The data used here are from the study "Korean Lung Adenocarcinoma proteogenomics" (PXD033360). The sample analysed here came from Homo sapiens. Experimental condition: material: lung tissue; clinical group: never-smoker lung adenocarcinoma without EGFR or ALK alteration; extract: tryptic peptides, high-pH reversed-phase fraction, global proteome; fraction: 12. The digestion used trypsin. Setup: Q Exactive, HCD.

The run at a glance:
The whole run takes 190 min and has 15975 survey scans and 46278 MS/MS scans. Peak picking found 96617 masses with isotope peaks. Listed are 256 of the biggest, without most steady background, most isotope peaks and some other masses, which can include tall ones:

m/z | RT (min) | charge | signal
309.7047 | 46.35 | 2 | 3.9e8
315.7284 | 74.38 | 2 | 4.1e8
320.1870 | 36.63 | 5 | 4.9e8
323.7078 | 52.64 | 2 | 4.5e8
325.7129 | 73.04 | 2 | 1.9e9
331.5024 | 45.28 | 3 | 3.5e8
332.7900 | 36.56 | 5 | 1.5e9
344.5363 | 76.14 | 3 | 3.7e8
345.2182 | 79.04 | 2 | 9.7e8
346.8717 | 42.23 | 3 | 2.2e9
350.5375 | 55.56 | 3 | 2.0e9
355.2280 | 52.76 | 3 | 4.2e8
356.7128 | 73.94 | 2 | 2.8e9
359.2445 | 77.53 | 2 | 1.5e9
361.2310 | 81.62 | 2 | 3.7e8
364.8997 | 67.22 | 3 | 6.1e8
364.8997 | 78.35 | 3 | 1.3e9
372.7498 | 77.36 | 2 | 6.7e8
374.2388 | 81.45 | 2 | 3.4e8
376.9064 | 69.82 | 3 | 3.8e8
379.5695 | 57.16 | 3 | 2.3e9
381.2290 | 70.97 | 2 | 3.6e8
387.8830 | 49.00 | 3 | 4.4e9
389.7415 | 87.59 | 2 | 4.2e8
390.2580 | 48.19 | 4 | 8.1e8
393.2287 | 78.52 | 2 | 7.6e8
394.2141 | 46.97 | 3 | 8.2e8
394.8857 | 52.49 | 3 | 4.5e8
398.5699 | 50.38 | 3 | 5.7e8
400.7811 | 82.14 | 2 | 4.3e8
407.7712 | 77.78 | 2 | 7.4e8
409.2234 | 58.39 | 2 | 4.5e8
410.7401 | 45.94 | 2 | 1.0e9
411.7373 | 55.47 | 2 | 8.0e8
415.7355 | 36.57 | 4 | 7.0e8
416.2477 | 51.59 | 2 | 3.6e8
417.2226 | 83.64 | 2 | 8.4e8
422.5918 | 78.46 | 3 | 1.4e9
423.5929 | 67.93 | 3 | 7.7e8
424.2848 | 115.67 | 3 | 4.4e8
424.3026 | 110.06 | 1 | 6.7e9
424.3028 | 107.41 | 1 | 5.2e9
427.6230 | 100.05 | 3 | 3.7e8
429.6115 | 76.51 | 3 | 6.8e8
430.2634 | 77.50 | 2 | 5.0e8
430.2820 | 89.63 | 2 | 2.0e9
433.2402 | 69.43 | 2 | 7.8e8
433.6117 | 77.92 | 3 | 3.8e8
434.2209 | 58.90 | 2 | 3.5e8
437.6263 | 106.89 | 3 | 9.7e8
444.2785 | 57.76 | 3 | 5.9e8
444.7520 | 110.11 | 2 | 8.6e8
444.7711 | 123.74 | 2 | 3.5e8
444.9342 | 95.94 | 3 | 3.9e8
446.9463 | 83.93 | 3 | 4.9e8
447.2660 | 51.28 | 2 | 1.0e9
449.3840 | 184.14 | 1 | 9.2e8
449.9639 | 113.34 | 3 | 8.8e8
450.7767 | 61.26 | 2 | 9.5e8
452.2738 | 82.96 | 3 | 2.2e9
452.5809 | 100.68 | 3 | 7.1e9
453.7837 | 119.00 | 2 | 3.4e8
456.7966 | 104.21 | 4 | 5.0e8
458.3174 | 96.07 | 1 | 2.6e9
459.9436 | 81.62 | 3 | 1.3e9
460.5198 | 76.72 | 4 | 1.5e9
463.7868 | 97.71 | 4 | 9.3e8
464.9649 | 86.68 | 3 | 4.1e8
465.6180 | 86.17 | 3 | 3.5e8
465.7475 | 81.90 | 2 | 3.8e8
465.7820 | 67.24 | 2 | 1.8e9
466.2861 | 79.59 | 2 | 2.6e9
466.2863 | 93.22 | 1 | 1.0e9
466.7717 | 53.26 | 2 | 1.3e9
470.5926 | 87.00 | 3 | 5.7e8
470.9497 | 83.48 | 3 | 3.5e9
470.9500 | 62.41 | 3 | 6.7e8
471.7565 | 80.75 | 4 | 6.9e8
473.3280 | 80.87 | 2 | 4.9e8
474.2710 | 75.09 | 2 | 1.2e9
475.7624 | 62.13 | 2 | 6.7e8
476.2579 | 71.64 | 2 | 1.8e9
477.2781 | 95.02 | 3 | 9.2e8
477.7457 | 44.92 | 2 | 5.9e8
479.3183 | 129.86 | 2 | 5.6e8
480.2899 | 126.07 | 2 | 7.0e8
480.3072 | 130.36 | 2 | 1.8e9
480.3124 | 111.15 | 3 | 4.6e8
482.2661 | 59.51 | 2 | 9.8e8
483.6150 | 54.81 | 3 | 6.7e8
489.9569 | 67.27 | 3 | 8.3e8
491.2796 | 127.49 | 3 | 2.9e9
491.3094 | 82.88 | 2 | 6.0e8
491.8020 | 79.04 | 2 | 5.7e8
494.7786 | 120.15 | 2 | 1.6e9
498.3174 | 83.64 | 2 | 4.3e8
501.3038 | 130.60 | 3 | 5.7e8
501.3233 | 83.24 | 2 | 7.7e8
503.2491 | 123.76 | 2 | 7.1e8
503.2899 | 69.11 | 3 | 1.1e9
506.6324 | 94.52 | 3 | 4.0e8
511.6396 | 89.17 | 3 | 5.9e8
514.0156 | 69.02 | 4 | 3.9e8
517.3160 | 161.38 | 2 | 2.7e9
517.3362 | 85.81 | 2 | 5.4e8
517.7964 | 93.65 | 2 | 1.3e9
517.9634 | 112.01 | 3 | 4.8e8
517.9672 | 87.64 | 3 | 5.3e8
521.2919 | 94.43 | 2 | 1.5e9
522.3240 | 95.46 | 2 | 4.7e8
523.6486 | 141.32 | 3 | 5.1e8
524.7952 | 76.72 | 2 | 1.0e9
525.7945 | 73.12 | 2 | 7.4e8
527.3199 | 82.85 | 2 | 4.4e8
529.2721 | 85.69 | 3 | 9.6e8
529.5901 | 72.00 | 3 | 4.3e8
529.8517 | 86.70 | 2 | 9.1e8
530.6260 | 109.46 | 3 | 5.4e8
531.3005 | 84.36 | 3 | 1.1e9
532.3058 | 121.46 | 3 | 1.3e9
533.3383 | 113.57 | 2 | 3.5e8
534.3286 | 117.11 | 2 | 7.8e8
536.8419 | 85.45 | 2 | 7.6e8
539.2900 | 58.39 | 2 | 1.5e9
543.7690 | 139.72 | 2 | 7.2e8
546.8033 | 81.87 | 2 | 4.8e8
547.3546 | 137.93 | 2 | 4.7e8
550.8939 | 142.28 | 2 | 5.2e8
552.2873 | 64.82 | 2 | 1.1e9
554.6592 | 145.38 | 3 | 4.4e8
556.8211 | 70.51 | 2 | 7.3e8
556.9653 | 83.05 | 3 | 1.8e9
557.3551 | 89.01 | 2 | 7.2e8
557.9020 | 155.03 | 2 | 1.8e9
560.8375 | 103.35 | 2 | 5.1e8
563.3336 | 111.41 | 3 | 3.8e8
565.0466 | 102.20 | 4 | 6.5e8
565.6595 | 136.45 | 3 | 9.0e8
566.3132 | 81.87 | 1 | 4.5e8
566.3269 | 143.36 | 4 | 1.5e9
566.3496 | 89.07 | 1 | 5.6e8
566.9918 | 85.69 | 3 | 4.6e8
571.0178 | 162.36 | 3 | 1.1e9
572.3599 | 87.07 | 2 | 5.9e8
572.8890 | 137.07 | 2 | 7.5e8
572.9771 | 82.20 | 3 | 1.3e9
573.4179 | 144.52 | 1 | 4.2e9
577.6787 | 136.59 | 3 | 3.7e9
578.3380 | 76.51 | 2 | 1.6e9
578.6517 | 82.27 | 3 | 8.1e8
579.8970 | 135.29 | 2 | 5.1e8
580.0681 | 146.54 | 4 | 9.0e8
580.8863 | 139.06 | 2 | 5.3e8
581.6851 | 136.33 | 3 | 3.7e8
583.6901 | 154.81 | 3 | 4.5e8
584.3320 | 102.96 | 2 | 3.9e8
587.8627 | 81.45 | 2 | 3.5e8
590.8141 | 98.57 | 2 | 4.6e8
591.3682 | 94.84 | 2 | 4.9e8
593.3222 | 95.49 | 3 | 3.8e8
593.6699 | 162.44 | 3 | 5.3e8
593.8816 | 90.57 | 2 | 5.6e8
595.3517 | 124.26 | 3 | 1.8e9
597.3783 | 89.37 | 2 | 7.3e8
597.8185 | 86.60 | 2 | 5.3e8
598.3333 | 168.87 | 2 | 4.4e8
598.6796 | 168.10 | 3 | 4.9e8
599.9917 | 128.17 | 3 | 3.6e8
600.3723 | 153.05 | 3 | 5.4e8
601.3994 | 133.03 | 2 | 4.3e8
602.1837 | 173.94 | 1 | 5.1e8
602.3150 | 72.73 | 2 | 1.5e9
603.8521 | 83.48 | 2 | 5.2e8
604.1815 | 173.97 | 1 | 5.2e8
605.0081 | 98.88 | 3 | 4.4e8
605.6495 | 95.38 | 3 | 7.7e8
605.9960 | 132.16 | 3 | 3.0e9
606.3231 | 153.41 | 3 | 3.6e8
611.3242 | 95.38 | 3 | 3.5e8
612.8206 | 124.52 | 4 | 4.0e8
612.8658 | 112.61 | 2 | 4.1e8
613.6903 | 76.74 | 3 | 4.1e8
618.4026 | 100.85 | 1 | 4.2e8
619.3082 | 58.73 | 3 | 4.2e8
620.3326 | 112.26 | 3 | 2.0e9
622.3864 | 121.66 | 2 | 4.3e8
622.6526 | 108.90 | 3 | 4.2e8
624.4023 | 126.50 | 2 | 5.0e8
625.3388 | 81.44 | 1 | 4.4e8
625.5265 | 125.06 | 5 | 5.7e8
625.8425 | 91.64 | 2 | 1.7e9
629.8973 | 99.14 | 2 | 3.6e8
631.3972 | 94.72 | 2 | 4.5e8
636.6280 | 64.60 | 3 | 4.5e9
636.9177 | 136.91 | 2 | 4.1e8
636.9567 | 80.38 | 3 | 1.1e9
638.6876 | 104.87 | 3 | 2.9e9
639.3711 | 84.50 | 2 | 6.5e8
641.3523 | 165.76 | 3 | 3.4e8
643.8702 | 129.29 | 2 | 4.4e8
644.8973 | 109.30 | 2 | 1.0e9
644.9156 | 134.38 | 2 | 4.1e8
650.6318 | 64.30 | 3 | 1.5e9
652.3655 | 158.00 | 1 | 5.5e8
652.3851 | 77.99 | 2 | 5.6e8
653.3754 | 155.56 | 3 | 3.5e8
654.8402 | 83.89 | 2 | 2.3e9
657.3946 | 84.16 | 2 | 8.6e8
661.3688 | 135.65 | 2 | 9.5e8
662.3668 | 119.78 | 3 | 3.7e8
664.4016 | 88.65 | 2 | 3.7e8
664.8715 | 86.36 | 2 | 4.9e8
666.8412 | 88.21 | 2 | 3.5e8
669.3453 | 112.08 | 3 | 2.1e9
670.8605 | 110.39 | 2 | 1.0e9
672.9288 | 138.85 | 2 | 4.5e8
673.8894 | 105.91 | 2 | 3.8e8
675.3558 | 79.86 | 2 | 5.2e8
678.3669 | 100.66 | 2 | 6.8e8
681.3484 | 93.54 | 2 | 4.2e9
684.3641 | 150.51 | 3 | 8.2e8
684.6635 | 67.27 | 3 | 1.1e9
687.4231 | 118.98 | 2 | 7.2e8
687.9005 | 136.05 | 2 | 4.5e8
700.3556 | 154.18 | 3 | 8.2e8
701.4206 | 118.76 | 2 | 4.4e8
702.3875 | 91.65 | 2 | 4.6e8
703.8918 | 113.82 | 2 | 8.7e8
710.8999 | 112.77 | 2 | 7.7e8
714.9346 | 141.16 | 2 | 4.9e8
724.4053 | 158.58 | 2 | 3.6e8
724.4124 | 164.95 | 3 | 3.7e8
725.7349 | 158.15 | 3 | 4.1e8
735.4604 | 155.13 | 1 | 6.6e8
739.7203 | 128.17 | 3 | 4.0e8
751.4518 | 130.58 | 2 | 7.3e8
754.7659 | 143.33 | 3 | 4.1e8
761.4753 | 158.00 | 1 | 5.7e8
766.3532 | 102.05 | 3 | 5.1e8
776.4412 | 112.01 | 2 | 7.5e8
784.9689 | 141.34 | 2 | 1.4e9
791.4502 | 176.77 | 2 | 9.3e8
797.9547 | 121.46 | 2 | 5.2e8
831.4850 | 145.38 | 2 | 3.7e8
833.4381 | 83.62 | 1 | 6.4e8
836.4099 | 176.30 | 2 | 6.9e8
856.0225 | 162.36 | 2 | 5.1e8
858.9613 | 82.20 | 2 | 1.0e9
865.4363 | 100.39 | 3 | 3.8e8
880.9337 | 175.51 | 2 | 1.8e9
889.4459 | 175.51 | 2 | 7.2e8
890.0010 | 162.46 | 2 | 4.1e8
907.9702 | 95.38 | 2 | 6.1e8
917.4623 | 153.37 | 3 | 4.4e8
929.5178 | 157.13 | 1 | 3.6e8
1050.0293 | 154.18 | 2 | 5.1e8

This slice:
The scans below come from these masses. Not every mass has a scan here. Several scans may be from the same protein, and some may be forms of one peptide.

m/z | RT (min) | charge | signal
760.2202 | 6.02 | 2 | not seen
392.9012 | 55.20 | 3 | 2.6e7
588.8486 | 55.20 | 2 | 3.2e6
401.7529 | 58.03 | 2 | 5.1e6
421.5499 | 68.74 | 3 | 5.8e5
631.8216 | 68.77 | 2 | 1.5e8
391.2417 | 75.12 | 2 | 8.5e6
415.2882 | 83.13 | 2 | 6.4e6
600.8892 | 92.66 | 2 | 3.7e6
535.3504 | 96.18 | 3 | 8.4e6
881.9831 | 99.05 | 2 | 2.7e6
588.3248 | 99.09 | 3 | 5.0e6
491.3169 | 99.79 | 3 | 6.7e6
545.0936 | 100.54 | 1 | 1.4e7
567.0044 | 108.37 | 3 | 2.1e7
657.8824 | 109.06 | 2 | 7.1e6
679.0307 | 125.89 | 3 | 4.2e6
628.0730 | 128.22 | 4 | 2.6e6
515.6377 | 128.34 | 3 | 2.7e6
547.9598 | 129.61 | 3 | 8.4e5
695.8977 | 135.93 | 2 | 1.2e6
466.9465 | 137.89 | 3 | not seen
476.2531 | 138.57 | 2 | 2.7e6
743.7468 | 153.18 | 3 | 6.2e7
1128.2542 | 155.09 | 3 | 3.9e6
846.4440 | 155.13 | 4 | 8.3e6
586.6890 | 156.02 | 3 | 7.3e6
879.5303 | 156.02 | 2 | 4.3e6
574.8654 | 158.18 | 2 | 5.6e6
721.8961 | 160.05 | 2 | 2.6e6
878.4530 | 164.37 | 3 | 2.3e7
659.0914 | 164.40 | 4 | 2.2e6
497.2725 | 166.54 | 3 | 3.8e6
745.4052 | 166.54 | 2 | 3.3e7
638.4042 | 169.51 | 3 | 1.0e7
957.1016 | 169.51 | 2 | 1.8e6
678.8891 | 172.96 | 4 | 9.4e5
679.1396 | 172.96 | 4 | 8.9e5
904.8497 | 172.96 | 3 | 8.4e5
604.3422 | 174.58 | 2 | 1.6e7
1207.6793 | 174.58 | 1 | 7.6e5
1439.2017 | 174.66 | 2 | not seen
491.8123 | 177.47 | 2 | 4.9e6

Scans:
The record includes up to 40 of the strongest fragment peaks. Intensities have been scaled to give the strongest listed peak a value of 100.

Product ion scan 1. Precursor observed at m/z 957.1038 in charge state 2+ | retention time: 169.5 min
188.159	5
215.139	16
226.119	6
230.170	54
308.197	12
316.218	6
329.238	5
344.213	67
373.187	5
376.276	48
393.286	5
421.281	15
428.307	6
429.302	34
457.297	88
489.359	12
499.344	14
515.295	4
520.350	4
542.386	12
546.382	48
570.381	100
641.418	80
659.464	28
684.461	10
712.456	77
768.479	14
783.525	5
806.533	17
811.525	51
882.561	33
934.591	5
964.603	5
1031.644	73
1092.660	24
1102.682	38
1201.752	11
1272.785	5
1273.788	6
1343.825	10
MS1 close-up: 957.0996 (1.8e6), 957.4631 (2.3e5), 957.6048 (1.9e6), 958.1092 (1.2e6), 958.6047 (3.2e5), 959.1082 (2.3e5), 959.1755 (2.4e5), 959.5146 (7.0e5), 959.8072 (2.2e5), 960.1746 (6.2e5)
Assignments: y1+ 376.276, y2+ 489.359, y3+ 546.382, y4+ 659.464, y5+ 806.533, y7+ 934.591, y8+ 1031.644, y9+ 1102.682, y10+ 1201.752, y11+ 1272.785, y12+ 1343.825, b1+ 344.213, b2+ 457.297, b3+ 570.381, b4+ 641.418, b5+ 712.456, b6+ 811.525, b7+ 882.561, a1+ 316.218, a2+ 429.302, a3+ 542.386, a5+ 684.461, a6+ 783.525, internal APG 226.119, internal PGAF 373.187, whole tag 230.170, y11+ M+1 1273.788
Possible peptides:
  (tmt)-NLIAAVAPGAFLGLK(tmt) (confident, 99%)
From: Insulin-like growth factor-binding protein complex acid labile subunit (IGFALS, P35858)

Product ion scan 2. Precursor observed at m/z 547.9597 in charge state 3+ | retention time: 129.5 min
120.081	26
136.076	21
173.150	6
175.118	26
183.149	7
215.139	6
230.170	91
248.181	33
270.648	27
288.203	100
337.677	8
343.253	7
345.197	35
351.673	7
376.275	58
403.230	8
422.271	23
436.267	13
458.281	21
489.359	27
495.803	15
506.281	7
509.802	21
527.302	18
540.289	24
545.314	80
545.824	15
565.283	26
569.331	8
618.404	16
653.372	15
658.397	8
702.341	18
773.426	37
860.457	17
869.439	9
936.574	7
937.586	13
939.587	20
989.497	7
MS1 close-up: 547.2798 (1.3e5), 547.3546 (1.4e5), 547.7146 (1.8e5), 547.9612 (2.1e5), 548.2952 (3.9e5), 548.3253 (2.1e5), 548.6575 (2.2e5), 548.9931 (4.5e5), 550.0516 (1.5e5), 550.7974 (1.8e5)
Assignments: y1+ 175.118, y2+ 288.203, y3+ 403.230, y4+ 540.289, y4++ 270.648, y5+ 653.372, y7+ 869.439, b1+ 345.197, b2+ 458.281, b3+ 545.314, b4+ 658.397, b5+ 773.426, b6+ 860.457, b7+ 989.497, b3-H2O+ 527.302, whole tag 230.170
Possible peptides:
  (tmt)-DISLDSELHDLR (confident, 99%)
From: Thyroid receptor-interacting protein 11 (TRIP11, Q15643)

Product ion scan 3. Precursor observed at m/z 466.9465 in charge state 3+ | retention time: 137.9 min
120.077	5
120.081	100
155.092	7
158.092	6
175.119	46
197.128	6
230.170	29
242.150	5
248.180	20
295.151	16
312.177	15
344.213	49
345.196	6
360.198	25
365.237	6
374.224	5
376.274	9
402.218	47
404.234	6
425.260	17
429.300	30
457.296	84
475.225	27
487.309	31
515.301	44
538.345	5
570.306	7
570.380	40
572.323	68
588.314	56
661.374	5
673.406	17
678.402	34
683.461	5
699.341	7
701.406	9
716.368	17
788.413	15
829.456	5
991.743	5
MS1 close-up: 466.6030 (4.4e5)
Assignments: no ion series assigned
Possible peptides: no confident match

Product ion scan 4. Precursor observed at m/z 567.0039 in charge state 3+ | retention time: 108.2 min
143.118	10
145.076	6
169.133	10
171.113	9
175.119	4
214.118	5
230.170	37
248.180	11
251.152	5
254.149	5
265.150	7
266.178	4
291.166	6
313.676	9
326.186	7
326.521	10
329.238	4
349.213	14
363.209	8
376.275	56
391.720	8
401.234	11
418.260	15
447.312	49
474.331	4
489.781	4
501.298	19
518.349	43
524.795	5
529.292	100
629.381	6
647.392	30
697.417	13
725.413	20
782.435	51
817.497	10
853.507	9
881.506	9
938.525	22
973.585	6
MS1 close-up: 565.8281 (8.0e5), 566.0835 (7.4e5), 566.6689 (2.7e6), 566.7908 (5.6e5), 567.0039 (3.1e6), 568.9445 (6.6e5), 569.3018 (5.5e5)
Assignments: y1+ 376.275, y2+ 447.312, y3+ 518.349, y4+ 647.392, y6+ 817.497, y8+ 973.585, b2+ 401.234, b3+ 529.292, b5+ 725.413, b6+ 782.435, b7+ 881.506, b8+ 938.525, y4-H2O+ 629.381, a3+ 501.298, a5+ 697.417, a7+ 853.507, internal GL-CO 143.118, internal GL 171.113, internal GVG 214.118, internal PVG 254.149, whole tag 230.170
Possible peptides:
  (tmt)-GNQPVGVGLEAAK(tmt) selected as M+1 (confident, 99%)
From: Thrombospondin-2 (THBS2, P35442)

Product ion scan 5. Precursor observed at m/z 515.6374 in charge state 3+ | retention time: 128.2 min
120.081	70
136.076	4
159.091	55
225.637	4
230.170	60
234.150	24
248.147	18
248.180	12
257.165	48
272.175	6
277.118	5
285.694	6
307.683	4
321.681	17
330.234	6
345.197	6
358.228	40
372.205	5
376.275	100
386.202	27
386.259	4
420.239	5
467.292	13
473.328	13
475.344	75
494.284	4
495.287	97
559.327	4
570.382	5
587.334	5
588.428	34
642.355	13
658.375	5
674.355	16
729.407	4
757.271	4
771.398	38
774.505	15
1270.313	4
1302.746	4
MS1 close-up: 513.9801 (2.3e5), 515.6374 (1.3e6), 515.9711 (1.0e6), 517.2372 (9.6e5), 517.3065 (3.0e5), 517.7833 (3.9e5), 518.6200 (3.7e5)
Assignments: y1+ 376.275, y2+ 475.344, y3+ 588.428, y4+ 774.505, b1+ 358.228, b2+ 495.287, b2++ 248.147, b3+ 642.355, b3++ 321.681, b4+ 771.398, b4++ 386.202, a1+ 330.234, a2+ 467.292, internal FE 277.118, immonium F 120.081, immonium W 159.091, whole tag 230.170
Possible peptides:
  (tmt)-QHFEWLVK(tmt) (confident, 99%)
From: Prolyl endopeptidase (PREP, P48147)

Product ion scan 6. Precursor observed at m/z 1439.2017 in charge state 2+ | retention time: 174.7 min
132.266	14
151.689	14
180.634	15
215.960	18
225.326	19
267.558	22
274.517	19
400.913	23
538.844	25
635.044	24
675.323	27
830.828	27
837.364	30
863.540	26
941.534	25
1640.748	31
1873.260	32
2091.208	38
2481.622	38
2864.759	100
Assignments: no ion series assigned
Possible peptides: none found

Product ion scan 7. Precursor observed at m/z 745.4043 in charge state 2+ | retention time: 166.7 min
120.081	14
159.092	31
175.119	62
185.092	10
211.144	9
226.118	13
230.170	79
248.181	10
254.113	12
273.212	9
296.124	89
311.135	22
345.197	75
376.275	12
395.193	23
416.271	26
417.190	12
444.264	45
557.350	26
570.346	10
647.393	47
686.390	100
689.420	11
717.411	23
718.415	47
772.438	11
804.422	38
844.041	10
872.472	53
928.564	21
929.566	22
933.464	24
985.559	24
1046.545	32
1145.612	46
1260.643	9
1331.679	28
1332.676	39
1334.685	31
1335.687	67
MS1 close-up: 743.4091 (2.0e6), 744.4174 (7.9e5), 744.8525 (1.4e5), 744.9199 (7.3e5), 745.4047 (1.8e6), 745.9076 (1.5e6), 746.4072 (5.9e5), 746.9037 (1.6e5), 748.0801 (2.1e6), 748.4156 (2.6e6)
Assignments: y1+ 175.119, y6+ 804.422, y7+ 933.464, y8+ 1046.545, y9+ 1145.612, b1+ 345.197, b2+ 444.264, b3+ 557.350, b4+ 686.390, b5+ 872.472, b6+ 985.559, y3-NH3+ 417.190, a2+ 416.271, immonium W 159.092, whole tag 230.170
Possible peptides:
  (tmt)-DVLEWIAC(cam)VR (confident, 99%)
From: Prolyl endopeptidase (PREP, P48147)

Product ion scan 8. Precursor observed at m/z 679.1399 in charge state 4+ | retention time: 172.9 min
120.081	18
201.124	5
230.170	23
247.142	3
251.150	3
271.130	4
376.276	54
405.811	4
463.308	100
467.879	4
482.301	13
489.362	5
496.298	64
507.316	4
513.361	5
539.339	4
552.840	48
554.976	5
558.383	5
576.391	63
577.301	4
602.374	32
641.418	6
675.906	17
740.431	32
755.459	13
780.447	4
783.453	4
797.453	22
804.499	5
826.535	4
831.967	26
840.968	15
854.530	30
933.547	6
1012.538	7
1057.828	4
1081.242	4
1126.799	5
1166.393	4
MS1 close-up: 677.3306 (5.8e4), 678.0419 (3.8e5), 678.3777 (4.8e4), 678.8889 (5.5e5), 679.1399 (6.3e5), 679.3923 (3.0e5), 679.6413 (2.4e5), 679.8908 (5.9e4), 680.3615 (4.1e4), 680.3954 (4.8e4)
Assignments: y1+ 376.276, y2+ 463.308, y3+ 576.391, y5+ 804.499, y6+ 933.547, b3+ 513.361, b4+ 641.418, b5+ 755.459, b6+ 854.530, b7++ 496.298, b8++ 552.840, b9++ 602.374, b10++ 675.906, b11++ 740.431, b12++ 797.453, b13++ 840.968, b16++ 1012.538, y3-H2O+ 558.383, b13-H2O++ 831.967, a6+ 826.535, internal LS 201.124, internal VF 247.142, internal HL 251.150, immonium F 120.081, whole tag 230.170
Possible peptides:
  (tmt)-GLLQNVHLVFENSVEDILSK(tmt) selected as M+1 (confident, 99%)
From: Thrombospondin-2 (THBS2, P35442)

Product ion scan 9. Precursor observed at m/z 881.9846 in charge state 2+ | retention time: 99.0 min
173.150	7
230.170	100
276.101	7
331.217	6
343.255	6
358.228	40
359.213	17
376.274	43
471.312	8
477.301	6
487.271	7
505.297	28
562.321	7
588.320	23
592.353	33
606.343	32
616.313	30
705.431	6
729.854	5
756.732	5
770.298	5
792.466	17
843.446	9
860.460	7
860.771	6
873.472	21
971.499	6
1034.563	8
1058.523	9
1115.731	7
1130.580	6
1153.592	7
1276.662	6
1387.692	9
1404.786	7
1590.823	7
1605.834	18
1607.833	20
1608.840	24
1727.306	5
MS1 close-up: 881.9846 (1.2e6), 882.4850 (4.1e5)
Assignments: y1+ 376.274, y3+ 592.353, y4+ 705.431, y5+ 792.466, y7+ 1034.563, b1+ 359.213, b2+ 487.271, b3+ 616.313, b5+ 843.446, b6+ 971.499, b7+ 1058.523, b10+ 1387.692, b8-H2O+ 1153.592, a1+ 331.217, a3+ 588.320, p-NH3++ 873.472, whole tag 230.170
Possible peptides:
  (tmt)-EQELNQSISEK(tmt) (confident, 99%)
From: Thyroid receptor-interacting protein 11 (TRIP11, Q15643)

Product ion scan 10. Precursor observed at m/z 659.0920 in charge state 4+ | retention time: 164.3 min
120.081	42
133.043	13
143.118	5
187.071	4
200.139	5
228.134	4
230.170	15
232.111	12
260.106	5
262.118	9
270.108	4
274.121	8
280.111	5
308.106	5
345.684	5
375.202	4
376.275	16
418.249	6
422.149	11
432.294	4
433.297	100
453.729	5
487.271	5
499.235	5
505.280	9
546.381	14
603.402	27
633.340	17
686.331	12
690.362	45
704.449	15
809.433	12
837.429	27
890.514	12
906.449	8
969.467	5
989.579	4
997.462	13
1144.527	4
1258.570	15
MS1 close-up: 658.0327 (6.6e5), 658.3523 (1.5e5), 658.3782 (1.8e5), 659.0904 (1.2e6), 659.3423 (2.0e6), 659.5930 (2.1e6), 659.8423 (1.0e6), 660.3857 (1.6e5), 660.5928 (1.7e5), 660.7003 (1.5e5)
Assignments: y1+ 376.275, y2+ 433.297, y3+ 546.381, y4+ 603.402, y5+ 704.449, y7+ 890.514, y8+ 989.579, b2+ 418.249, b3+ 505.280, b4+ 633.340, b5+ 690.362, b6+ 837.429, b7+ 997.462, b8+ 1144.527, b9+ 1258.570, b3-H2O+ 487.271, a6+ 809.433, a7+ 969.467, internal GE 187.071, internal NI-CO 200.139, internal NI 228.134, internal C(cam)V-CO 232.111, internal C(cam)V 260.106, internal FN 262.118, internal LC(cam) 274.121, internal FC(cam)-CO 280.111, internal FC(cam) 308.106, internal FNI 375.202, internal C(cam)FN 422.149, immonium F 120.081, immonium C(cam) 133.043, whole tag 230.170
Possible peptides:
  (tmt)-STSQGFC(cam)FNILC(cam)VGETGIGK(tmt) (confident, 99%)
From: Septin-11 (SEPTIN11, Q9NVA2)

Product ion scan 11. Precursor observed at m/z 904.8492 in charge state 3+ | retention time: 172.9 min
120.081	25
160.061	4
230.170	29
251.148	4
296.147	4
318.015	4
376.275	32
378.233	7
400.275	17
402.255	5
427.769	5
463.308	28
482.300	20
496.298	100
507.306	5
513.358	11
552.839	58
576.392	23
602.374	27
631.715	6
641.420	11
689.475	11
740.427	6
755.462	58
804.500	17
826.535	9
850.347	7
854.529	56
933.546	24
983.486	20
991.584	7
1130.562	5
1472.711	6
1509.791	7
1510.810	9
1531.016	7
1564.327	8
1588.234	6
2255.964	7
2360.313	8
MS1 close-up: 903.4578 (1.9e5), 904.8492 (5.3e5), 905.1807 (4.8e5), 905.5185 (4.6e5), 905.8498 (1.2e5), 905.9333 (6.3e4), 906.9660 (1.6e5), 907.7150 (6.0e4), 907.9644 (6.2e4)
Assignments: y1+ 376.275, y2+ 463.308, y3+ 576.392, y4+ 689.475, y5+ 804.500, y6+ 933.546, y11+ 1509.791, b2+ 400.275, b3+ 513.358, b4+ 641.420, b5+ 755.462, b6+ 854.529, b7+ 991.584, b7++ 496.298, b8++ 552.839, b9++ 602.374, b11++ 740.427, a6+ 826.535, internal HL 251.148, immonium F 120.081, whole tag 230.170
Possible peptides:
  (tmt)-GLLQNVHLVFENSVEDILSK(tmt) (confident, 99%)
From: Thrombospondin-2 (THBS2, P35442)

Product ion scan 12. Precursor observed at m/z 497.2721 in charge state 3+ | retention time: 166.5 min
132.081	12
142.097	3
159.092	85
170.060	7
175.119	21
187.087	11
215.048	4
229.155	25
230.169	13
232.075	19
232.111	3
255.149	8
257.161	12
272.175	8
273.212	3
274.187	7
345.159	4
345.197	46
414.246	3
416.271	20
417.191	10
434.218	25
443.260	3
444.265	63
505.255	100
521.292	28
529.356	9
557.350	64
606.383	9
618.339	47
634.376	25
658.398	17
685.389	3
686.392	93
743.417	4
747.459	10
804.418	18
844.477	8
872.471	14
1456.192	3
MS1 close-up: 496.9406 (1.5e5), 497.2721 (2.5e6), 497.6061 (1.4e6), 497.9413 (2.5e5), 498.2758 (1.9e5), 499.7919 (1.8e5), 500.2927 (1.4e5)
The same neutral mass as scan 7, in a different charge state and at about the same time. Recurring here: scan 7's b1+, b2+, b3+, b4+, b5+, y1+ and y6+.
Assignments: y1+ 175.119, y2+ 274.187, y3+ 434.218, y4+ 505.255, y5+ 618.339, y6+ 804.418, b1+ 345.197, b2+ 444.265, b3+ 557.350, b4+ 686.392, b5+ 872.471, y2-NH3+ 257.161, y3-NH3+ 417.191, a2+ 416.271, a3+ 529.356, a4+ 658.398, a5+ 844.477, internal AC(cam) 232.075, internal IAC(cam) 345.159, immonium W 159.092, whole tag 230.169
Possible peptides:
  (tmt)-DVLEWIAC(cam)VR (confident, 99%)
From: Prolyl endopeptidase (PREP, P48147)

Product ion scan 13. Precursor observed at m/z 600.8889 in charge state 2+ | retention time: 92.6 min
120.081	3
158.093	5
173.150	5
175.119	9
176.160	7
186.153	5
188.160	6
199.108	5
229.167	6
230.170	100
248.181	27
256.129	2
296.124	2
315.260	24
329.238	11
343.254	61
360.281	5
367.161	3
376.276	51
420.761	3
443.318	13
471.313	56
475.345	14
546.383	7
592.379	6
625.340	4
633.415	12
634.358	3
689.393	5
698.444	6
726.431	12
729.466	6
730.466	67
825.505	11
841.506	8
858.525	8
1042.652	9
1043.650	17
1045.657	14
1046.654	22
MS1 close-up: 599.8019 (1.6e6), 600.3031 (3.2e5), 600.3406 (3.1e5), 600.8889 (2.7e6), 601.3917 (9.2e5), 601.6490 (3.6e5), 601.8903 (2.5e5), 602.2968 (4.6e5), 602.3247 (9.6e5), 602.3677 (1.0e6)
Assignments: y1+ 376.276, y2+ 475.345, y3+ 546.383, y4+ 633.415, y5+ 730.466, y6+ 858.525, b1+ 343.254, b2+ 471.313, b5+ 726.431, b6+ 825.505, y6-NH3+ 841.506, y6-H2O++ 420.761, a1+ 315.260, a2+ 443.318, a5+ 698.444, p-NH3++ 592.379, internal PSA 256.129, whole tag 230.170
Possible peptides:
  (tmt)-LQPSAVK(tmt) (confident, 99%)
From: Thyroid receptor-interacting protein 11 (TRIP11, Q15643)

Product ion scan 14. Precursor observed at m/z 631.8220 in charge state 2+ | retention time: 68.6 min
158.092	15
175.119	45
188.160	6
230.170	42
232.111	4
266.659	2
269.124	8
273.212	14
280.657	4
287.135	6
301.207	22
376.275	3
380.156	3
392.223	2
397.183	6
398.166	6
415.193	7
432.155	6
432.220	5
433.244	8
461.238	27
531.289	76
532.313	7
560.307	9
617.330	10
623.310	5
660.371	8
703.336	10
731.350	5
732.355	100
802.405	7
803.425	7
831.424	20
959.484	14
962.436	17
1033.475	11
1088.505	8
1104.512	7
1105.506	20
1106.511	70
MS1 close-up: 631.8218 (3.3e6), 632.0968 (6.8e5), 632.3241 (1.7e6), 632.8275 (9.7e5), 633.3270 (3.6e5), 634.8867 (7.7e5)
Assignments: y1+ 175.119, y3+ 432.220, y4+ 531.289, y6+ 703.336, y7+ 802.405, y8+ 962.436, b1+ 301.207, b2+ 461.238, b3+ 560.307, b4+ 617.330, b5+ 732.355, b6+ 831.424, b7+ 959.484, y1-NH3+ 158.092, y2-NH3+ 287.135, y3-NH3+ 415.193, a1+ 273.212, a2+ 433.244, a3+ 532.313, a6+ 803.425, p-NH3++ 623.310, internal C(cam)VGD 432.155, whole tag 230.170
Possible peptides:
  (tmt)-AC(cam)VGDVQER (confident, 99%)
From: Thrombospondin-2 (THBS2, P35442)

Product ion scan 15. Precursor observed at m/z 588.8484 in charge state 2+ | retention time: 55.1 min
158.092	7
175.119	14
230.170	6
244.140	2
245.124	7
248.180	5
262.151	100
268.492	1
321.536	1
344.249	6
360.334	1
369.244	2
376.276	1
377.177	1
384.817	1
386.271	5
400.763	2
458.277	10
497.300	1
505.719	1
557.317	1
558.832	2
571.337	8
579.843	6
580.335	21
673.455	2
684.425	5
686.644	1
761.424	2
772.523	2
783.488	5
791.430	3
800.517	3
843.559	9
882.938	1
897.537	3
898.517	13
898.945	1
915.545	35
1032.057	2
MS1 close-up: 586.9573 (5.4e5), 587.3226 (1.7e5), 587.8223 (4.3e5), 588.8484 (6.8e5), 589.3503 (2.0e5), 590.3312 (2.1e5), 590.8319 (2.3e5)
Assignments: y1+ 175.119, y2+ 262.151, y3+ 377.177, y7+ 791.430, b1+ 386.271, b5+ 800.517, b5++ 400.763, b6+ 915.545, b6++ 458.277, y1-NH3+ 158.092, y2-H2O+ 244.140, y2-NH3+ 245.124, b3-NH3+ 571.337, b4-NH3+ 684.425, b5-NH3+ 783.488, b6-H2O+ 897.537, b6-NH3+ 898.517, a5+ 772.523, p-H2O++ 579.843, p-NH3++ 580.335, whole tag 230.170
Possible peptides:
  (tmt)-RTTLVDSR (probable, 85%)
From: Nucleoporin SEH1 (SEH1L, Q96EE3)

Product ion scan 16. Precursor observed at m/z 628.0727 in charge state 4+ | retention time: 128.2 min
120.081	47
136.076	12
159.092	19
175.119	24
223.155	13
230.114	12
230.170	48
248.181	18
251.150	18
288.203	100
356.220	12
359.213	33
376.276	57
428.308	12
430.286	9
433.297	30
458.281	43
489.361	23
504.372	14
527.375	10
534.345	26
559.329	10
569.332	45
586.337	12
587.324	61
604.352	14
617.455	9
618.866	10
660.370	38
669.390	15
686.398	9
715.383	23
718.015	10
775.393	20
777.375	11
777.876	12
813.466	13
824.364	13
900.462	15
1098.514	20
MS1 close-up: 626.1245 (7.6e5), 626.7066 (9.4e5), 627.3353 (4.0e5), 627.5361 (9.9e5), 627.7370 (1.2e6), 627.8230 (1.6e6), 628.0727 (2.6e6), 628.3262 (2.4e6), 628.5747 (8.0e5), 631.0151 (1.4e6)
Assignments: y1+ 175.119, y2+ 288.203, y6+ 660.370, y7+ 775.393, y10+ 1098.514, b1+ 359.213, b2+ 458.281, b3+ 587.324, b4+ 715.383, b6+ 900.462, a2+ 430.286, a3+ 559.329, internal LH-CO 223.155, internal LH 251.150, immonium F 120.081, whole tag 230.170
Possible peptides:
  (tmt)-EVEQQGFLHLGEHDGSLDLR selected as M+1 (confident, 99%)
From: Transmembrane channel-like protein 5 (TMC5, Q6UXY8)

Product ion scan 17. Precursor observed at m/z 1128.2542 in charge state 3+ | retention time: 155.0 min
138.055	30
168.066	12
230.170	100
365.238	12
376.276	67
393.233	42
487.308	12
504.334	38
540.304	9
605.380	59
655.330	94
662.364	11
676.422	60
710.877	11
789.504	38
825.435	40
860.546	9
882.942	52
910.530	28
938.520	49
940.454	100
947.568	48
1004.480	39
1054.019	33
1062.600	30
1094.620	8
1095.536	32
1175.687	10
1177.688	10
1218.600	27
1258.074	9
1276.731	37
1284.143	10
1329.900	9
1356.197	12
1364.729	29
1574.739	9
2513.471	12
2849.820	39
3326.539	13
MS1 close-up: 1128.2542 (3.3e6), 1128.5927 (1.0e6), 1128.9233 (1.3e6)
Assignments: y1+ 376.276, y2+ 504.334, y3+ 605.380, y4+ 676.422, y5+ 789.504, y6+ 860.546, y7+ 947.568, y8+ 1062.600, y9+ 1175.687, y10+ 1276.731, y23++ 1364.729, b1+ 393.233, b2+ 540.304, b3+ 655.330, b5+ 825.435, b6+ 938.520, b10++ 710.877, b13++ 882.942, b14++ 940.454, b15++ 1004.480, b16++ 1054.019, b19++ 1218.600, y2-NH3+ 487.308, y23-NH3++ 1356.197, b17-H2O++ 1095.536, a1+ 365.238, a6+ 910.530, whole tag 230.170
Possible peptides:
  (tmt)-YFDLGLPNRDQTDDQVTIDSALATQK(tmt) (confident, 99%)
From: Isocitrate dehydrogenase [NADP], mitochondrial (IDH2, P48735)

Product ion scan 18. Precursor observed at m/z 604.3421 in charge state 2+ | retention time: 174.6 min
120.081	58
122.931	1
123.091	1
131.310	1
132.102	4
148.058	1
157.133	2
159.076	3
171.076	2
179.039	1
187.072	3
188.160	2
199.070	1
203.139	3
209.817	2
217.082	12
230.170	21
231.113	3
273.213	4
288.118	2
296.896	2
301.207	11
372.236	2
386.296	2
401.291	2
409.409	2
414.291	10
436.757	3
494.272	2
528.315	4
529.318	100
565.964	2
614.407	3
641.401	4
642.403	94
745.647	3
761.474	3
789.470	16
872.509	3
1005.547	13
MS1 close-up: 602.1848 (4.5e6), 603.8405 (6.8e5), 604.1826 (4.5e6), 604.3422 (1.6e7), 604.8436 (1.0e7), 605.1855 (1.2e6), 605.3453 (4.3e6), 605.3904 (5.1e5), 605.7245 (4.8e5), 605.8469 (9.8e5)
Assignments: y1+ 132.102, y2+ 203.139, b1+ 301.207, b2+ 414.291, b3+ 529.318, b4+ 642.403, b5+ 789.470, b7+ 1005.547, b6-H2O+ 872.509, a1+ 273.213, a2+ 386.296, a4+ 614.407, a5+ 761.474, internal DA-CO 159.076, internal DA 187.072, internal TD-H2O 199.070, internal TD 217.082, internal TDA 288.118, immonium F 120.081, whole tag 230.170
Possible peptides:
  (tmt)-AIDLFTDAI (confident, 99%)
From: Hsc70-interacting protein (ST13, P50502) (or a close relative)

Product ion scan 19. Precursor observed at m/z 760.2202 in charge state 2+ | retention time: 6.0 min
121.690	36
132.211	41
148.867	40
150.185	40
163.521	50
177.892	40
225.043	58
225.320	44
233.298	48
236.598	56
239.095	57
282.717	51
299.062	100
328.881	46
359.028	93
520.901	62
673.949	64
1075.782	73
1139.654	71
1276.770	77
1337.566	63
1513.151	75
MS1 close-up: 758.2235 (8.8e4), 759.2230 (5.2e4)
Assignments: no ion series assigned
Possible peptides: no reliable match

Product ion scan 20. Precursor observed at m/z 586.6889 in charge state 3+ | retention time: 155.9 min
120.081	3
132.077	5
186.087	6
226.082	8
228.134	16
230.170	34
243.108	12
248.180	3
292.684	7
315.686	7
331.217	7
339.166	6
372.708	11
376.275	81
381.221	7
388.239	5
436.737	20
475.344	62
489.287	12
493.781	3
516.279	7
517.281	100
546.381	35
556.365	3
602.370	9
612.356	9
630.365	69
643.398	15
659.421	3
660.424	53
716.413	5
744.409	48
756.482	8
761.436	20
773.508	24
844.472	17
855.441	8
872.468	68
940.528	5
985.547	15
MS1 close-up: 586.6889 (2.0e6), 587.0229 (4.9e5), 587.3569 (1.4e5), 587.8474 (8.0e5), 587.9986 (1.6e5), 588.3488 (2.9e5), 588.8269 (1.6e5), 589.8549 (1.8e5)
Assignments: y1+ 376.275, y2+ 475.344, y3+ 546.381, y4+ 660.424, y5+ 773.508, b1+ 331.217, b2+ 388.239, b3+ 517.281, b4+ 630.365, b5+ 744.409, b6+ 872.468, b7+ 985.547, y4-NH3+ 643.398, y5-NH3+ 756.482, b4-H2O+ 612.356, b6-NH3+ 855.441, a3+ 489.287, a4+ 602.370, a5+ 716.413, a6+ 844.472, internal NA 186.087, internal LN 228.134, internal NQ 243.108, whole tag 230.170
Possible peptides:
  (tmt)-TGELNQLLNAVK(tmt) (confident, 99%)
From: Thyroid receptor-interacting protein 11 (TRIP11, Q15643)

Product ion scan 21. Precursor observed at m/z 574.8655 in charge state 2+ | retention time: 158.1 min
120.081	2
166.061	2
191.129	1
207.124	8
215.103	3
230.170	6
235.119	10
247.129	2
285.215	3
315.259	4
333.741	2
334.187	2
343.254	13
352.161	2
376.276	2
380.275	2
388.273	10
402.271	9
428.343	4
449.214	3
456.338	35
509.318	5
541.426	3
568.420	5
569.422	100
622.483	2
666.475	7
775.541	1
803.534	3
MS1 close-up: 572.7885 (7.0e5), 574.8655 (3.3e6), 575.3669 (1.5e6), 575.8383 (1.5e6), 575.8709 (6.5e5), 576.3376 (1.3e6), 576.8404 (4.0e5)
Assignments: y2+ 247.129, b1+ 343.254, b2+ 456.338, b3+ 569.422, b4+ 666.475, b5+ 803.534, b5++ 402.271, b7++ 509.318, a1+ 315.259, a2+ 428.343, a3+ 541.426, a5+ 775.541, internal PH-CO 207.124, internal VD 215.103, internal PH 235.119, internal PHV 334.187, internal HVD 352.161, internal PHVD 449.214, whole tag 230.170
Possible peptides:
  (tmt)-LILPHVDI (confident, 99%)
From: Isocitrate dehydrogenase [NADP], mitochondrial (IDH2, P48735)

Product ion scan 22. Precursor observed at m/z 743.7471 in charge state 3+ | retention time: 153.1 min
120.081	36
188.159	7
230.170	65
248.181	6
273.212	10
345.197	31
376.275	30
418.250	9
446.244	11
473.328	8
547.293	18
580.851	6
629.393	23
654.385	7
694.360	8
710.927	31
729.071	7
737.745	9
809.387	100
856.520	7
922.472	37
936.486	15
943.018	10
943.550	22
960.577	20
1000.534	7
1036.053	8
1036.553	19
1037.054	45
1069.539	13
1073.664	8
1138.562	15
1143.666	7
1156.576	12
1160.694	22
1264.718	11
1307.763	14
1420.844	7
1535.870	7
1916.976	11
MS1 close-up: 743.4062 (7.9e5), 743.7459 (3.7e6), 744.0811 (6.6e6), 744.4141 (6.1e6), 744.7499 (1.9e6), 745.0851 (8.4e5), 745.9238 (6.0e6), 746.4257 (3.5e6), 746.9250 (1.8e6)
Assignments: y1+ 376.275, y6+ 960.577, y7+ 1073.664, y8+ 1160.694, y8++ 580.851, y9+ 1307.763, y9++ 654.385, y10+ 1420.844, y10++ 710.927, y11+ 1535.870, y14++ 943.018, b1+ 345.197, b2+ 446.244, b3+ 547.293, b4+ 694.360, b5+ 809.387, b6+ 922.472, b7+ 1069.539, b8+ 1156.576, y3-NH3+ 629.393, y5-NH3+ 856.520, y6-NH3+ 943.550, y8-NH3+ 1143.666, b8-H2O+ 1138.562, a2+ 418.250, p-H2O+++ 737.745, immonium F 120.081, whole tag 230.170
Possible peptides:
  (tmt)-DTTFDLFSISNINRK(tmt) (confident, 99%)
From: Thrombospondin-2 (THBS2, P35442)

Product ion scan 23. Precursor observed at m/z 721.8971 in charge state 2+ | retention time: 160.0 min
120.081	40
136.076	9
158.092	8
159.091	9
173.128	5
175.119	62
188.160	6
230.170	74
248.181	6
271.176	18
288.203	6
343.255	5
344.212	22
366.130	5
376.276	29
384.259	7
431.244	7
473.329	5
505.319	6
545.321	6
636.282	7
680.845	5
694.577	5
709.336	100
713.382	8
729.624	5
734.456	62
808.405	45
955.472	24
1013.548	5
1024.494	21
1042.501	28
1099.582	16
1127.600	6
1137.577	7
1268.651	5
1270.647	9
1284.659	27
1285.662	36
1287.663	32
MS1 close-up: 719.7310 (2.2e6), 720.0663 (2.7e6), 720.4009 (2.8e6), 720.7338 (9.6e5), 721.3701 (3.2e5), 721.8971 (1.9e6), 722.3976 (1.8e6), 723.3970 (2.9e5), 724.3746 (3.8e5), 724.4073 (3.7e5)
Assignments: y1+ 175.119, y2+ 288.203, y6+ 734.456, y9+ 1099.582, b1+ 344.212, b2+ 431.244, b4+ 709.336, b5+ 808.405, b6+ 955.472, b7+ 1042.501, y1-NH3+ 158.092, y2-NH3+ 271.176, y3-NH3+ 384.259, b7-H2O+ 1024.494, b8-H2O+ 1137.577, p-NH3++ 713.382, internal SYD 366.130, immonium F 120.081, immonium Y 136.076, whole tag 230.170
Possible peptides:
  (tmt)-NSYDVFSLLR (confident, 99%)
From: UV radiation resistance-associated gene protein (UVRAG, Q9P2Y5)

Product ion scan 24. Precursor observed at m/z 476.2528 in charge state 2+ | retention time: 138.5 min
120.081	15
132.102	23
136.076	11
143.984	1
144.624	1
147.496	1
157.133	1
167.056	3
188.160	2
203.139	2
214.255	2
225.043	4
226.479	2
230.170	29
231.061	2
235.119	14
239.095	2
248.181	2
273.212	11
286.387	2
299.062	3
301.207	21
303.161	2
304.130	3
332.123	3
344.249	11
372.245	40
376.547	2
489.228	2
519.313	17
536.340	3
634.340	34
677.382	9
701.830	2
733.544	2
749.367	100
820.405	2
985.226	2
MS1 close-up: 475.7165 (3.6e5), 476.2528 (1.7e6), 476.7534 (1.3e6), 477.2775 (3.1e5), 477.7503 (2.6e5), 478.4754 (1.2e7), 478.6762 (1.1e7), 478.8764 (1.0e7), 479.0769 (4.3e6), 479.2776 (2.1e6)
Assignments: y1+ 132.102, y2+ 203.139, b1+ 301.207, b2+ 372.245, b3+ 519.313, b4+ 634.340, b5+ 749.367, b6+ 820.405, a1+ 273.212, a2+ 344.249, internal DD 231.061, immonium F 120.081, whole tag 230.170
Possible peptides:
  (tmt)-AAFDDAI (confident, 98%)
From: 14-3-3 protein epsilon (YWHAE, P62258)

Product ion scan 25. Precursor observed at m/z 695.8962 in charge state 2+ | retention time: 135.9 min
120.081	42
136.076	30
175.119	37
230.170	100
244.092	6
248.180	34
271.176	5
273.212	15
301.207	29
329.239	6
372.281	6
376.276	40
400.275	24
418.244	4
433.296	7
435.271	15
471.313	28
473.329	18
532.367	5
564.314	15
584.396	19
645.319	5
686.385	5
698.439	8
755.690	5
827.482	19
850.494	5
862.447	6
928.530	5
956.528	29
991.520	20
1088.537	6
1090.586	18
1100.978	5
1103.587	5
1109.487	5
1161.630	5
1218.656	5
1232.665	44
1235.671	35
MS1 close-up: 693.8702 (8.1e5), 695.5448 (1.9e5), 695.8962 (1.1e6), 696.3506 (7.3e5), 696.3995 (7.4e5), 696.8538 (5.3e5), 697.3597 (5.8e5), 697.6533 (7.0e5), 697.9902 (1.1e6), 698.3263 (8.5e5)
Assignments: y1+ 175.119, y3+ 435.271, y4+ 564.314, y8+ 991.520, y9+ 1090.586, b1+ 301.207, b2+ 400.275, b3+ 471.313, b4+ 584.396, b5+ 698.439, b6+ 827.482, b7+ 956.528, b8+ 1103.587, y2-NH3+ 271.176, y3-NH3+ 418.244, a1+ 273.212, a2+ 372.281, a7+ 928.530, internal NE 244.092, immonium F 120.081, whole tag 230.170
Possible peptides:
  (tmt)-AVALNEEFLR (confident, 99%)
From: Desmoglein-2 (DSG2, Q14126)

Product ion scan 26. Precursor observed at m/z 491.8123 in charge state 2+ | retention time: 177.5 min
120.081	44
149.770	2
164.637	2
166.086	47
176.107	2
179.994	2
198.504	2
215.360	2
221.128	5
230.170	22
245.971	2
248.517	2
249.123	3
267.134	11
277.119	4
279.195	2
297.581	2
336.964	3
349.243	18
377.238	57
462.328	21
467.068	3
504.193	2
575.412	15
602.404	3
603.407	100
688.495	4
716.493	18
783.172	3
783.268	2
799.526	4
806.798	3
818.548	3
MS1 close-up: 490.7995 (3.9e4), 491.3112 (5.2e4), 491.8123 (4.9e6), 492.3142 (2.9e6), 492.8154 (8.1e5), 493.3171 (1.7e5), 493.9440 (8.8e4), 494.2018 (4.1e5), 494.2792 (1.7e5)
Assignments: no ion series assigned
Possible peptides: no reliable match

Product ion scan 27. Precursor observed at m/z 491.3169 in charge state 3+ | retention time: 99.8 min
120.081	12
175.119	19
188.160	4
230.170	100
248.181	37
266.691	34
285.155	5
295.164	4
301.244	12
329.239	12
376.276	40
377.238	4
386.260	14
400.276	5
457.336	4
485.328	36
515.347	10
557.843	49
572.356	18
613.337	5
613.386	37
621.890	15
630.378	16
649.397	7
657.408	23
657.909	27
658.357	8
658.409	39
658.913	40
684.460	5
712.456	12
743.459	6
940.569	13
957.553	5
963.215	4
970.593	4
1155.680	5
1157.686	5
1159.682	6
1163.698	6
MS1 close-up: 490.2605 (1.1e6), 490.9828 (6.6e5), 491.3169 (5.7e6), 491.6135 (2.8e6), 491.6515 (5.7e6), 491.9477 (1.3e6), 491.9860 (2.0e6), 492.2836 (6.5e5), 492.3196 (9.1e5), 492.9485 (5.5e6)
Assignments: y1+ 376.276, y2++ 266.691, y8++ 572.356, b1+ 329.239, b2+ 386.260, b3+ 485.328, b4+ 613.386, b5+ 712.456, b7+ 940.569, y2-NH3+ 515.347, y3-NH3+ 630.378, y4-NH3+ 743.459, y6-NH3+ 970.593, a1+ 301.244, a3+ 457.336, a5+ 684.460, internal GVQ 285.155, whole tag 230.170
Possible peptides:
  (tmt)-VGVQVLDRK(tmt) (confident, 99%)
From: Protein O-glucosyltransferase 2 (POGLUT2, Q6UW63)

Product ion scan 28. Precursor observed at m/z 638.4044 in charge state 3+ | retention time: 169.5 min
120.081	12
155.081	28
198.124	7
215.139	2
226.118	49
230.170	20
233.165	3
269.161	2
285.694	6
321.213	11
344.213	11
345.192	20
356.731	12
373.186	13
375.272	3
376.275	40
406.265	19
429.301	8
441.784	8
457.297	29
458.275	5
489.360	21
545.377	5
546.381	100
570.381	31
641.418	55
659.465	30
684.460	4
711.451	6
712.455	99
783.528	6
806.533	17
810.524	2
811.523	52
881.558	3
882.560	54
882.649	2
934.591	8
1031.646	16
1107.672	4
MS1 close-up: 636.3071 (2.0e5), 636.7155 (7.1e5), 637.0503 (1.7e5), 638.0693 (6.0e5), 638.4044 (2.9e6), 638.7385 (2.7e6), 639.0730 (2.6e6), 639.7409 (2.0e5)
Same neutral mass as scan 1, in a different charge state and at about the same time. Recurring here: scan 1's b7+, y1+, y2+, y3+, y4+, y5+, y7+ and y8+.
Assignments: y1+ 376.275, y2+ 489.360, y3+ 546.381, y4+ 659.465, y5+ 806.533, y7+ 934.591, y8+ 1031.646, b1+ 344.213, b2+ 457.297, b3+ 570.381, b4+ 641.418, b5+ 712.455, b6+ 811.523, b7+ 882.560, b10+ 1107.672, a2+ 429.301, a5+ 684.460, a6+ 783.528, internal PG 155.081, internal APG 226.118, internal PGAF 373.186, immonium F 120.081, whole tag 230.170
Possible peptides:
  (tmt)-NLIAAVAPGAFLGLK(tmt) (confident, 99%)
From: Insulin-like growth factor-binding protein complex acid labile subunit (IGFALS, P35858)

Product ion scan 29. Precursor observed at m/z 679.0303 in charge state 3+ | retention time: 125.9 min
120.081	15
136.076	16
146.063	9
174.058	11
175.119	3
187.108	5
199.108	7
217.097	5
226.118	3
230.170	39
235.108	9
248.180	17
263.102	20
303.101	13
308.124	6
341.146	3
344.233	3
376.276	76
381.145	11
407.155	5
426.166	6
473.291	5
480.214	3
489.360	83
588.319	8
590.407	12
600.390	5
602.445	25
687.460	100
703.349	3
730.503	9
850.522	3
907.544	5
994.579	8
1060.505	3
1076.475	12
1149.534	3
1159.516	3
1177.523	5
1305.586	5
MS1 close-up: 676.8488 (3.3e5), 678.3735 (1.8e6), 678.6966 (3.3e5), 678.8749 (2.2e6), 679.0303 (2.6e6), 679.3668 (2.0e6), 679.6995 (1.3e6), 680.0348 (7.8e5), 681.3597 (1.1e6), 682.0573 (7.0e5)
Assignments: y1+ 376.276, y2+ 489.360, y3+ 602.445, y4+ 730.503, b1+ 174.058, b2+ 303.101, b7+ 1076.475, b8+ 1177.523, b9+ 1305.586, b8-H2O+ 1159.516, a1+ 146.063, a8+ 1149.534, internal DK(tmt) 473.291, internal DK(tmt)D 588.319, internal DK(tmt)DD 703.349, whole tag 230.170
Possible peptides:
  (ac)-MEADK(tmt)DDTQQILK(tmt) (confident, 99%)
From: N-myc-interactor (NMI, Q13287)

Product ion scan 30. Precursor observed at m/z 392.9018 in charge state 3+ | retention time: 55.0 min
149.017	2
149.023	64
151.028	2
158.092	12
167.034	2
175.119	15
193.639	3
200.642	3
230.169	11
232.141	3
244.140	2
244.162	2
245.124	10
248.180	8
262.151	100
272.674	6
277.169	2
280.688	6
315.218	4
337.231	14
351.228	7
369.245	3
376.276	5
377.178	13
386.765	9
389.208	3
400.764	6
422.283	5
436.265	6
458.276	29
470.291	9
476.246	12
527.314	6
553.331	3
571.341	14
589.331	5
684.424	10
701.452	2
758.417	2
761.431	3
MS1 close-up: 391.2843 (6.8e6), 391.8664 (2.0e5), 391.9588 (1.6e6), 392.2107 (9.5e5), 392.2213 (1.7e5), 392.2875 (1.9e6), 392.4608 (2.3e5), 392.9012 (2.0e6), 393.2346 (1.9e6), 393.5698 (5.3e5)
Same neutral mass as scan 15, in a different charge state and at about the same time. The peaks in common include that scan's b5++, b6++, y1+, y2+ and y3+.
Assignments: y1+ 175.119, y2+ 262.151, y3+ 377.178, y4+ 476.246, y5+ 589.331, b1++ 193.639, b2++ 244.162, b4+ 701.452, b4++ 351.228, b5++ 400.764, b6++ 458.276, y1-NH3+ 158.092, y2-H2O+ 244.140, y2-NH3+ 245.124, b2-NH3+ 470.291, b3-NH3+ 571.341, b4-NH3+ 684.424, whole tag 230.169
Possible peptides:
  (tmt)-RTTLVDSR (confident, 99%)
From: Nucleoporin SEH1 (SEH1L, Q96EE3)

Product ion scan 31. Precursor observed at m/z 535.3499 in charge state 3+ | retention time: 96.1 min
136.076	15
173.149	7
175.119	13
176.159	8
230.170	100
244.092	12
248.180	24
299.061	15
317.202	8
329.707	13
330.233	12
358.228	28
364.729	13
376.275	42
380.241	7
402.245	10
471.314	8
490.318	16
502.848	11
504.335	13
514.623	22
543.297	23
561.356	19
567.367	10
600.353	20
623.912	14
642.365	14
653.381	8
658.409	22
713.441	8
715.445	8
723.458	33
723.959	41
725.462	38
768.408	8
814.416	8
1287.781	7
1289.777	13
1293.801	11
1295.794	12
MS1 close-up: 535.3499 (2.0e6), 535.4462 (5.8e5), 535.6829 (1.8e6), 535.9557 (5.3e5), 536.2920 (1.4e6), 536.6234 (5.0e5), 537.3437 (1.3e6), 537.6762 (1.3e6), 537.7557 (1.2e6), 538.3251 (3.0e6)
Assignments: y1+ 376.275, y5++ 502.848, y6++ 567.367, y7++ 623.912, b1+ 358.228, b2+ 471.314, b3+ 600.353, b4+ 713.441, a1+ 330.233, whole tag 230.170
Possible peptides:
  (tmt)-QLEITGK(tmt)K(tmt) (confident, 99%)
From: Syntaxin-3 (STX3, Q13277)

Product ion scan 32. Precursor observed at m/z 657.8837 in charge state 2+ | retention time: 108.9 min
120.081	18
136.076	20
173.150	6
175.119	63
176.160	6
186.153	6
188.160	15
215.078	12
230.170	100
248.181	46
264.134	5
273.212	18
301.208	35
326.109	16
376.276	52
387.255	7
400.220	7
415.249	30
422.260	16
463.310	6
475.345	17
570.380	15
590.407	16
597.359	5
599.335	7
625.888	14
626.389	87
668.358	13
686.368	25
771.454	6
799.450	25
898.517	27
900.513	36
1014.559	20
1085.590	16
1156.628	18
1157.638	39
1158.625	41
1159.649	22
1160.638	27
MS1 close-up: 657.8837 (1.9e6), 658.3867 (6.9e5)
Assignments: y1+ 175.119, y8+ 900.513, y9+ 1014.559, b1+ 301.208, b2+ 415.249, b4+ 599.335, b5+ 686.368, b6+ 799.450, b7+ 898.517, y3-NH3+ 400.220, b5-H2O+ 668.358, a1+ 273.212, a2+ 387.255, a6+ 771.454, internal PSSLVL 597.359, whole tag 230.170
Possible peptides:
  (tmt)-ANPSSLVLER (confident, 99%)
From: Transmembrane channel-like protein 5 (TMC5, Q6UXY8)

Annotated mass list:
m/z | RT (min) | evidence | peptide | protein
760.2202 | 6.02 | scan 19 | no label | -
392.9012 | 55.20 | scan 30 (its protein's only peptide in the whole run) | (tmt)-RTTLVDSR | SEH1L (rests on one peptide)
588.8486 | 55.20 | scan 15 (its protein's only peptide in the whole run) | (tmt)-RTTLVDSR | SEH1L (rests on one peptide)
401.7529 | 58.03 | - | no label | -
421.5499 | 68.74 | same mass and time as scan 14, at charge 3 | (tmt)-AC(cam)VGDVQER | THBS2
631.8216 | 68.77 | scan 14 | (tmt)-AC(cam)VGDVQER | THBS2
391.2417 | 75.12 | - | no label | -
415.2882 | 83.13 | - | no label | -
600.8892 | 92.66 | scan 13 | (tmt)-LQPSAVK(tmt) | TRIP11
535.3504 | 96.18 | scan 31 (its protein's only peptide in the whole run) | (tmt)-QLEITGK(tmt)K(tmt) | STX3 (rests on one peptide)
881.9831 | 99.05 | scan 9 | (tmt)-EQELNQSISEK(tmt) | TRIP11
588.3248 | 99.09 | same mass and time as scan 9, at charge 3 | (tmt)-EQELNQSISEK(tmt) | TRIP11
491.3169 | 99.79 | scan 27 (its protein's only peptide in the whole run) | (tmt)-VGVQVLDRK(tmt) | POGLUT2 (rests on one peptide)
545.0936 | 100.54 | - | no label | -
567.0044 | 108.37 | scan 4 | (tmt)-GNQPVGVGLEAAK(tmt) selected as M+1 | THBS2
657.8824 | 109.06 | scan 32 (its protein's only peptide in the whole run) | (tmt)-ANPSSLVLER | TMC5 (rests on one peptide)
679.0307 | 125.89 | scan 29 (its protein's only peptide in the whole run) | (ac)-MEADK(tmt)DDTQQILK(tmt) | NMI (rests on one peptide)
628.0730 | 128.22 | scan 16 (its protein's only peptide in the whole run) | (tmt)-EVEQQGFLHLGEHDGSLDLR selected as M+1 | TMC5 (rests on one peptide)
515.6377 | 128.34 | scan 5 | (tmt)-QHFEWLVK(tmt) | PREP
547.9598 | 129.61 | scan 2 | (tmt)-DISLDSELHDLR | TRIP11
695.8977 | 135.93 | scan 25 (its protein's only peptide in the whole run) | (tmt)-AVALNEEFLR | DSG2 (rests on one peptide)
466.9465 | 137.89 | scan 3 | no label | -
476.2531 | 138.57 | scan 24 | (tmt)-AAFDDAI | YWHAE
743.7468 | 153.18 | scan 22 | (tmt)-DTTFDLFSISNINRK(tmt) | THBS2
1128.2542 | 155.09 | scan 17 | (tmt)-YFDLGLPNRDQTDDQVTIDSALATQK(tmt) | IDH2
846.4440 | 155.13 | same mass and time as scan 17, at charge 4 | (tmt)-YFDLGLPNRDQTDDQVTIDSALATQK(tmt) | IDH2
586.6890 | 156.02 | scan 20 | (tmt)-TGELNQLLNAVK(tmt) | TRIP11
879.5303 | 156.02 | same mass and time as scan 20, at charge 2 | (tmt)-TGELNQLLNAVK(tmt) | TRIP11
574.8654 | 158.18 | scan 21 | (tmt)-LILPHVDI | IDH2
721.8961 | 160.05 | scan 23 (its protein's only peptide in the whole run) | (tmt)-NSYDVFSLLR | UVRAG (rests on one peptide)
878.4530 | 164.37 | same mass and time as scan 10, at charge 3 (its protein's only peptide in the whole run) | (tmt)-STSQGFC(cam)FNILC(cam)VGETGIGK(tmt) | SEPTIN11 (rests on one peptide)
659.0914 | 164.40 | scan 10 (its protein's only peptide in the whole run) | (tmt)-STSQGFC(cam)FNILC(cam)VGETGIGK(tmt) | SEPTIN11 (rests on one peptide)
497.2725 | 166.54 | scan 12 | (tmt)-DVLEWIAC(cam)VR | PREP
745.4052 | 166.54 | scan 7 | (tmt)-DVLEWIAC(cam)VR | PREP
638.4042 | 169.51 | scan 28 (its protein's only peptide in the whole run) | (tmt)-NLIAAVAPGAFLGLK(tmt) | IGFALS (rests on one peptide)
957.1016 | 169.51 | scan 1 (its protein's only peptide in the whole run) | (tmt)-NLIAAVAPGAFLGLK(tmt) | IGFALS (rests on one peptide)
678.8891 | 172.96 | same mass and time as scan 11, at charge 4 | (tmt)-GLLQNVHLVFENSVEDILSK(tmt) | THBS2
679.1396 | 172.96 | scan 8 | (tmt)-GLLQNVHLVFENSVEDILSK(tmt) selected as M+1 | THBS2
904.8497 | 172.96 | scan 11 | (tmt)-GLLQNVHLVFENSVEDILSK(tmt) | THBS2
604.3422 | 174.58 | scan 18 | (tmt)-AIDLFTDAI | ST13 (or a close relative)
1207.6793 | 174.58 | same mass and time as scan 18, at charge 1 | (tmt)-AIDLFTDAI | ST13 (or a close relative)
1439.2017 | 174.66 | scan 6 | no label | -
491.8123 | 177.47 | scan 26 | no label | -

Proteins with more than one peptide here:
- Scans 2, 9, 13 and 20: 4 peptides of Thyroid receptor-interacting protein 11 (TRIP11, Q15643). These scans cover residues 360-366, 462-473, 480-490 and 1522-1533 of its 1979 residues.
- Scans 4, 8, 11, 14 and 22: 4 peptides of Thrombospondin-2 (THBS2, P35442). These scans cover residues 24-38, 204-223, 532-540 and 628-640 of its 1172 residues.
- Scans 5, 7 and 12: 2 peptides of Prolyl endopeptidase (PREP, P48147). These scans cover residues 336-345 and 606-613 of its 710 residues.
- Scans 16 and 32: 2 peptides of Transmembrane channel-like protein 5 (TMC5, Q6UXY8). These scans cover residues 964-973 and 975-994 of its 1006 residues.
- Scans 17 and 21: 2 peptides of Isocitrate dehydrogenase [NADP], mitochondrial (IDH2, P48735). These scans cover residues 70-77 and 81-106 of its 452 residues.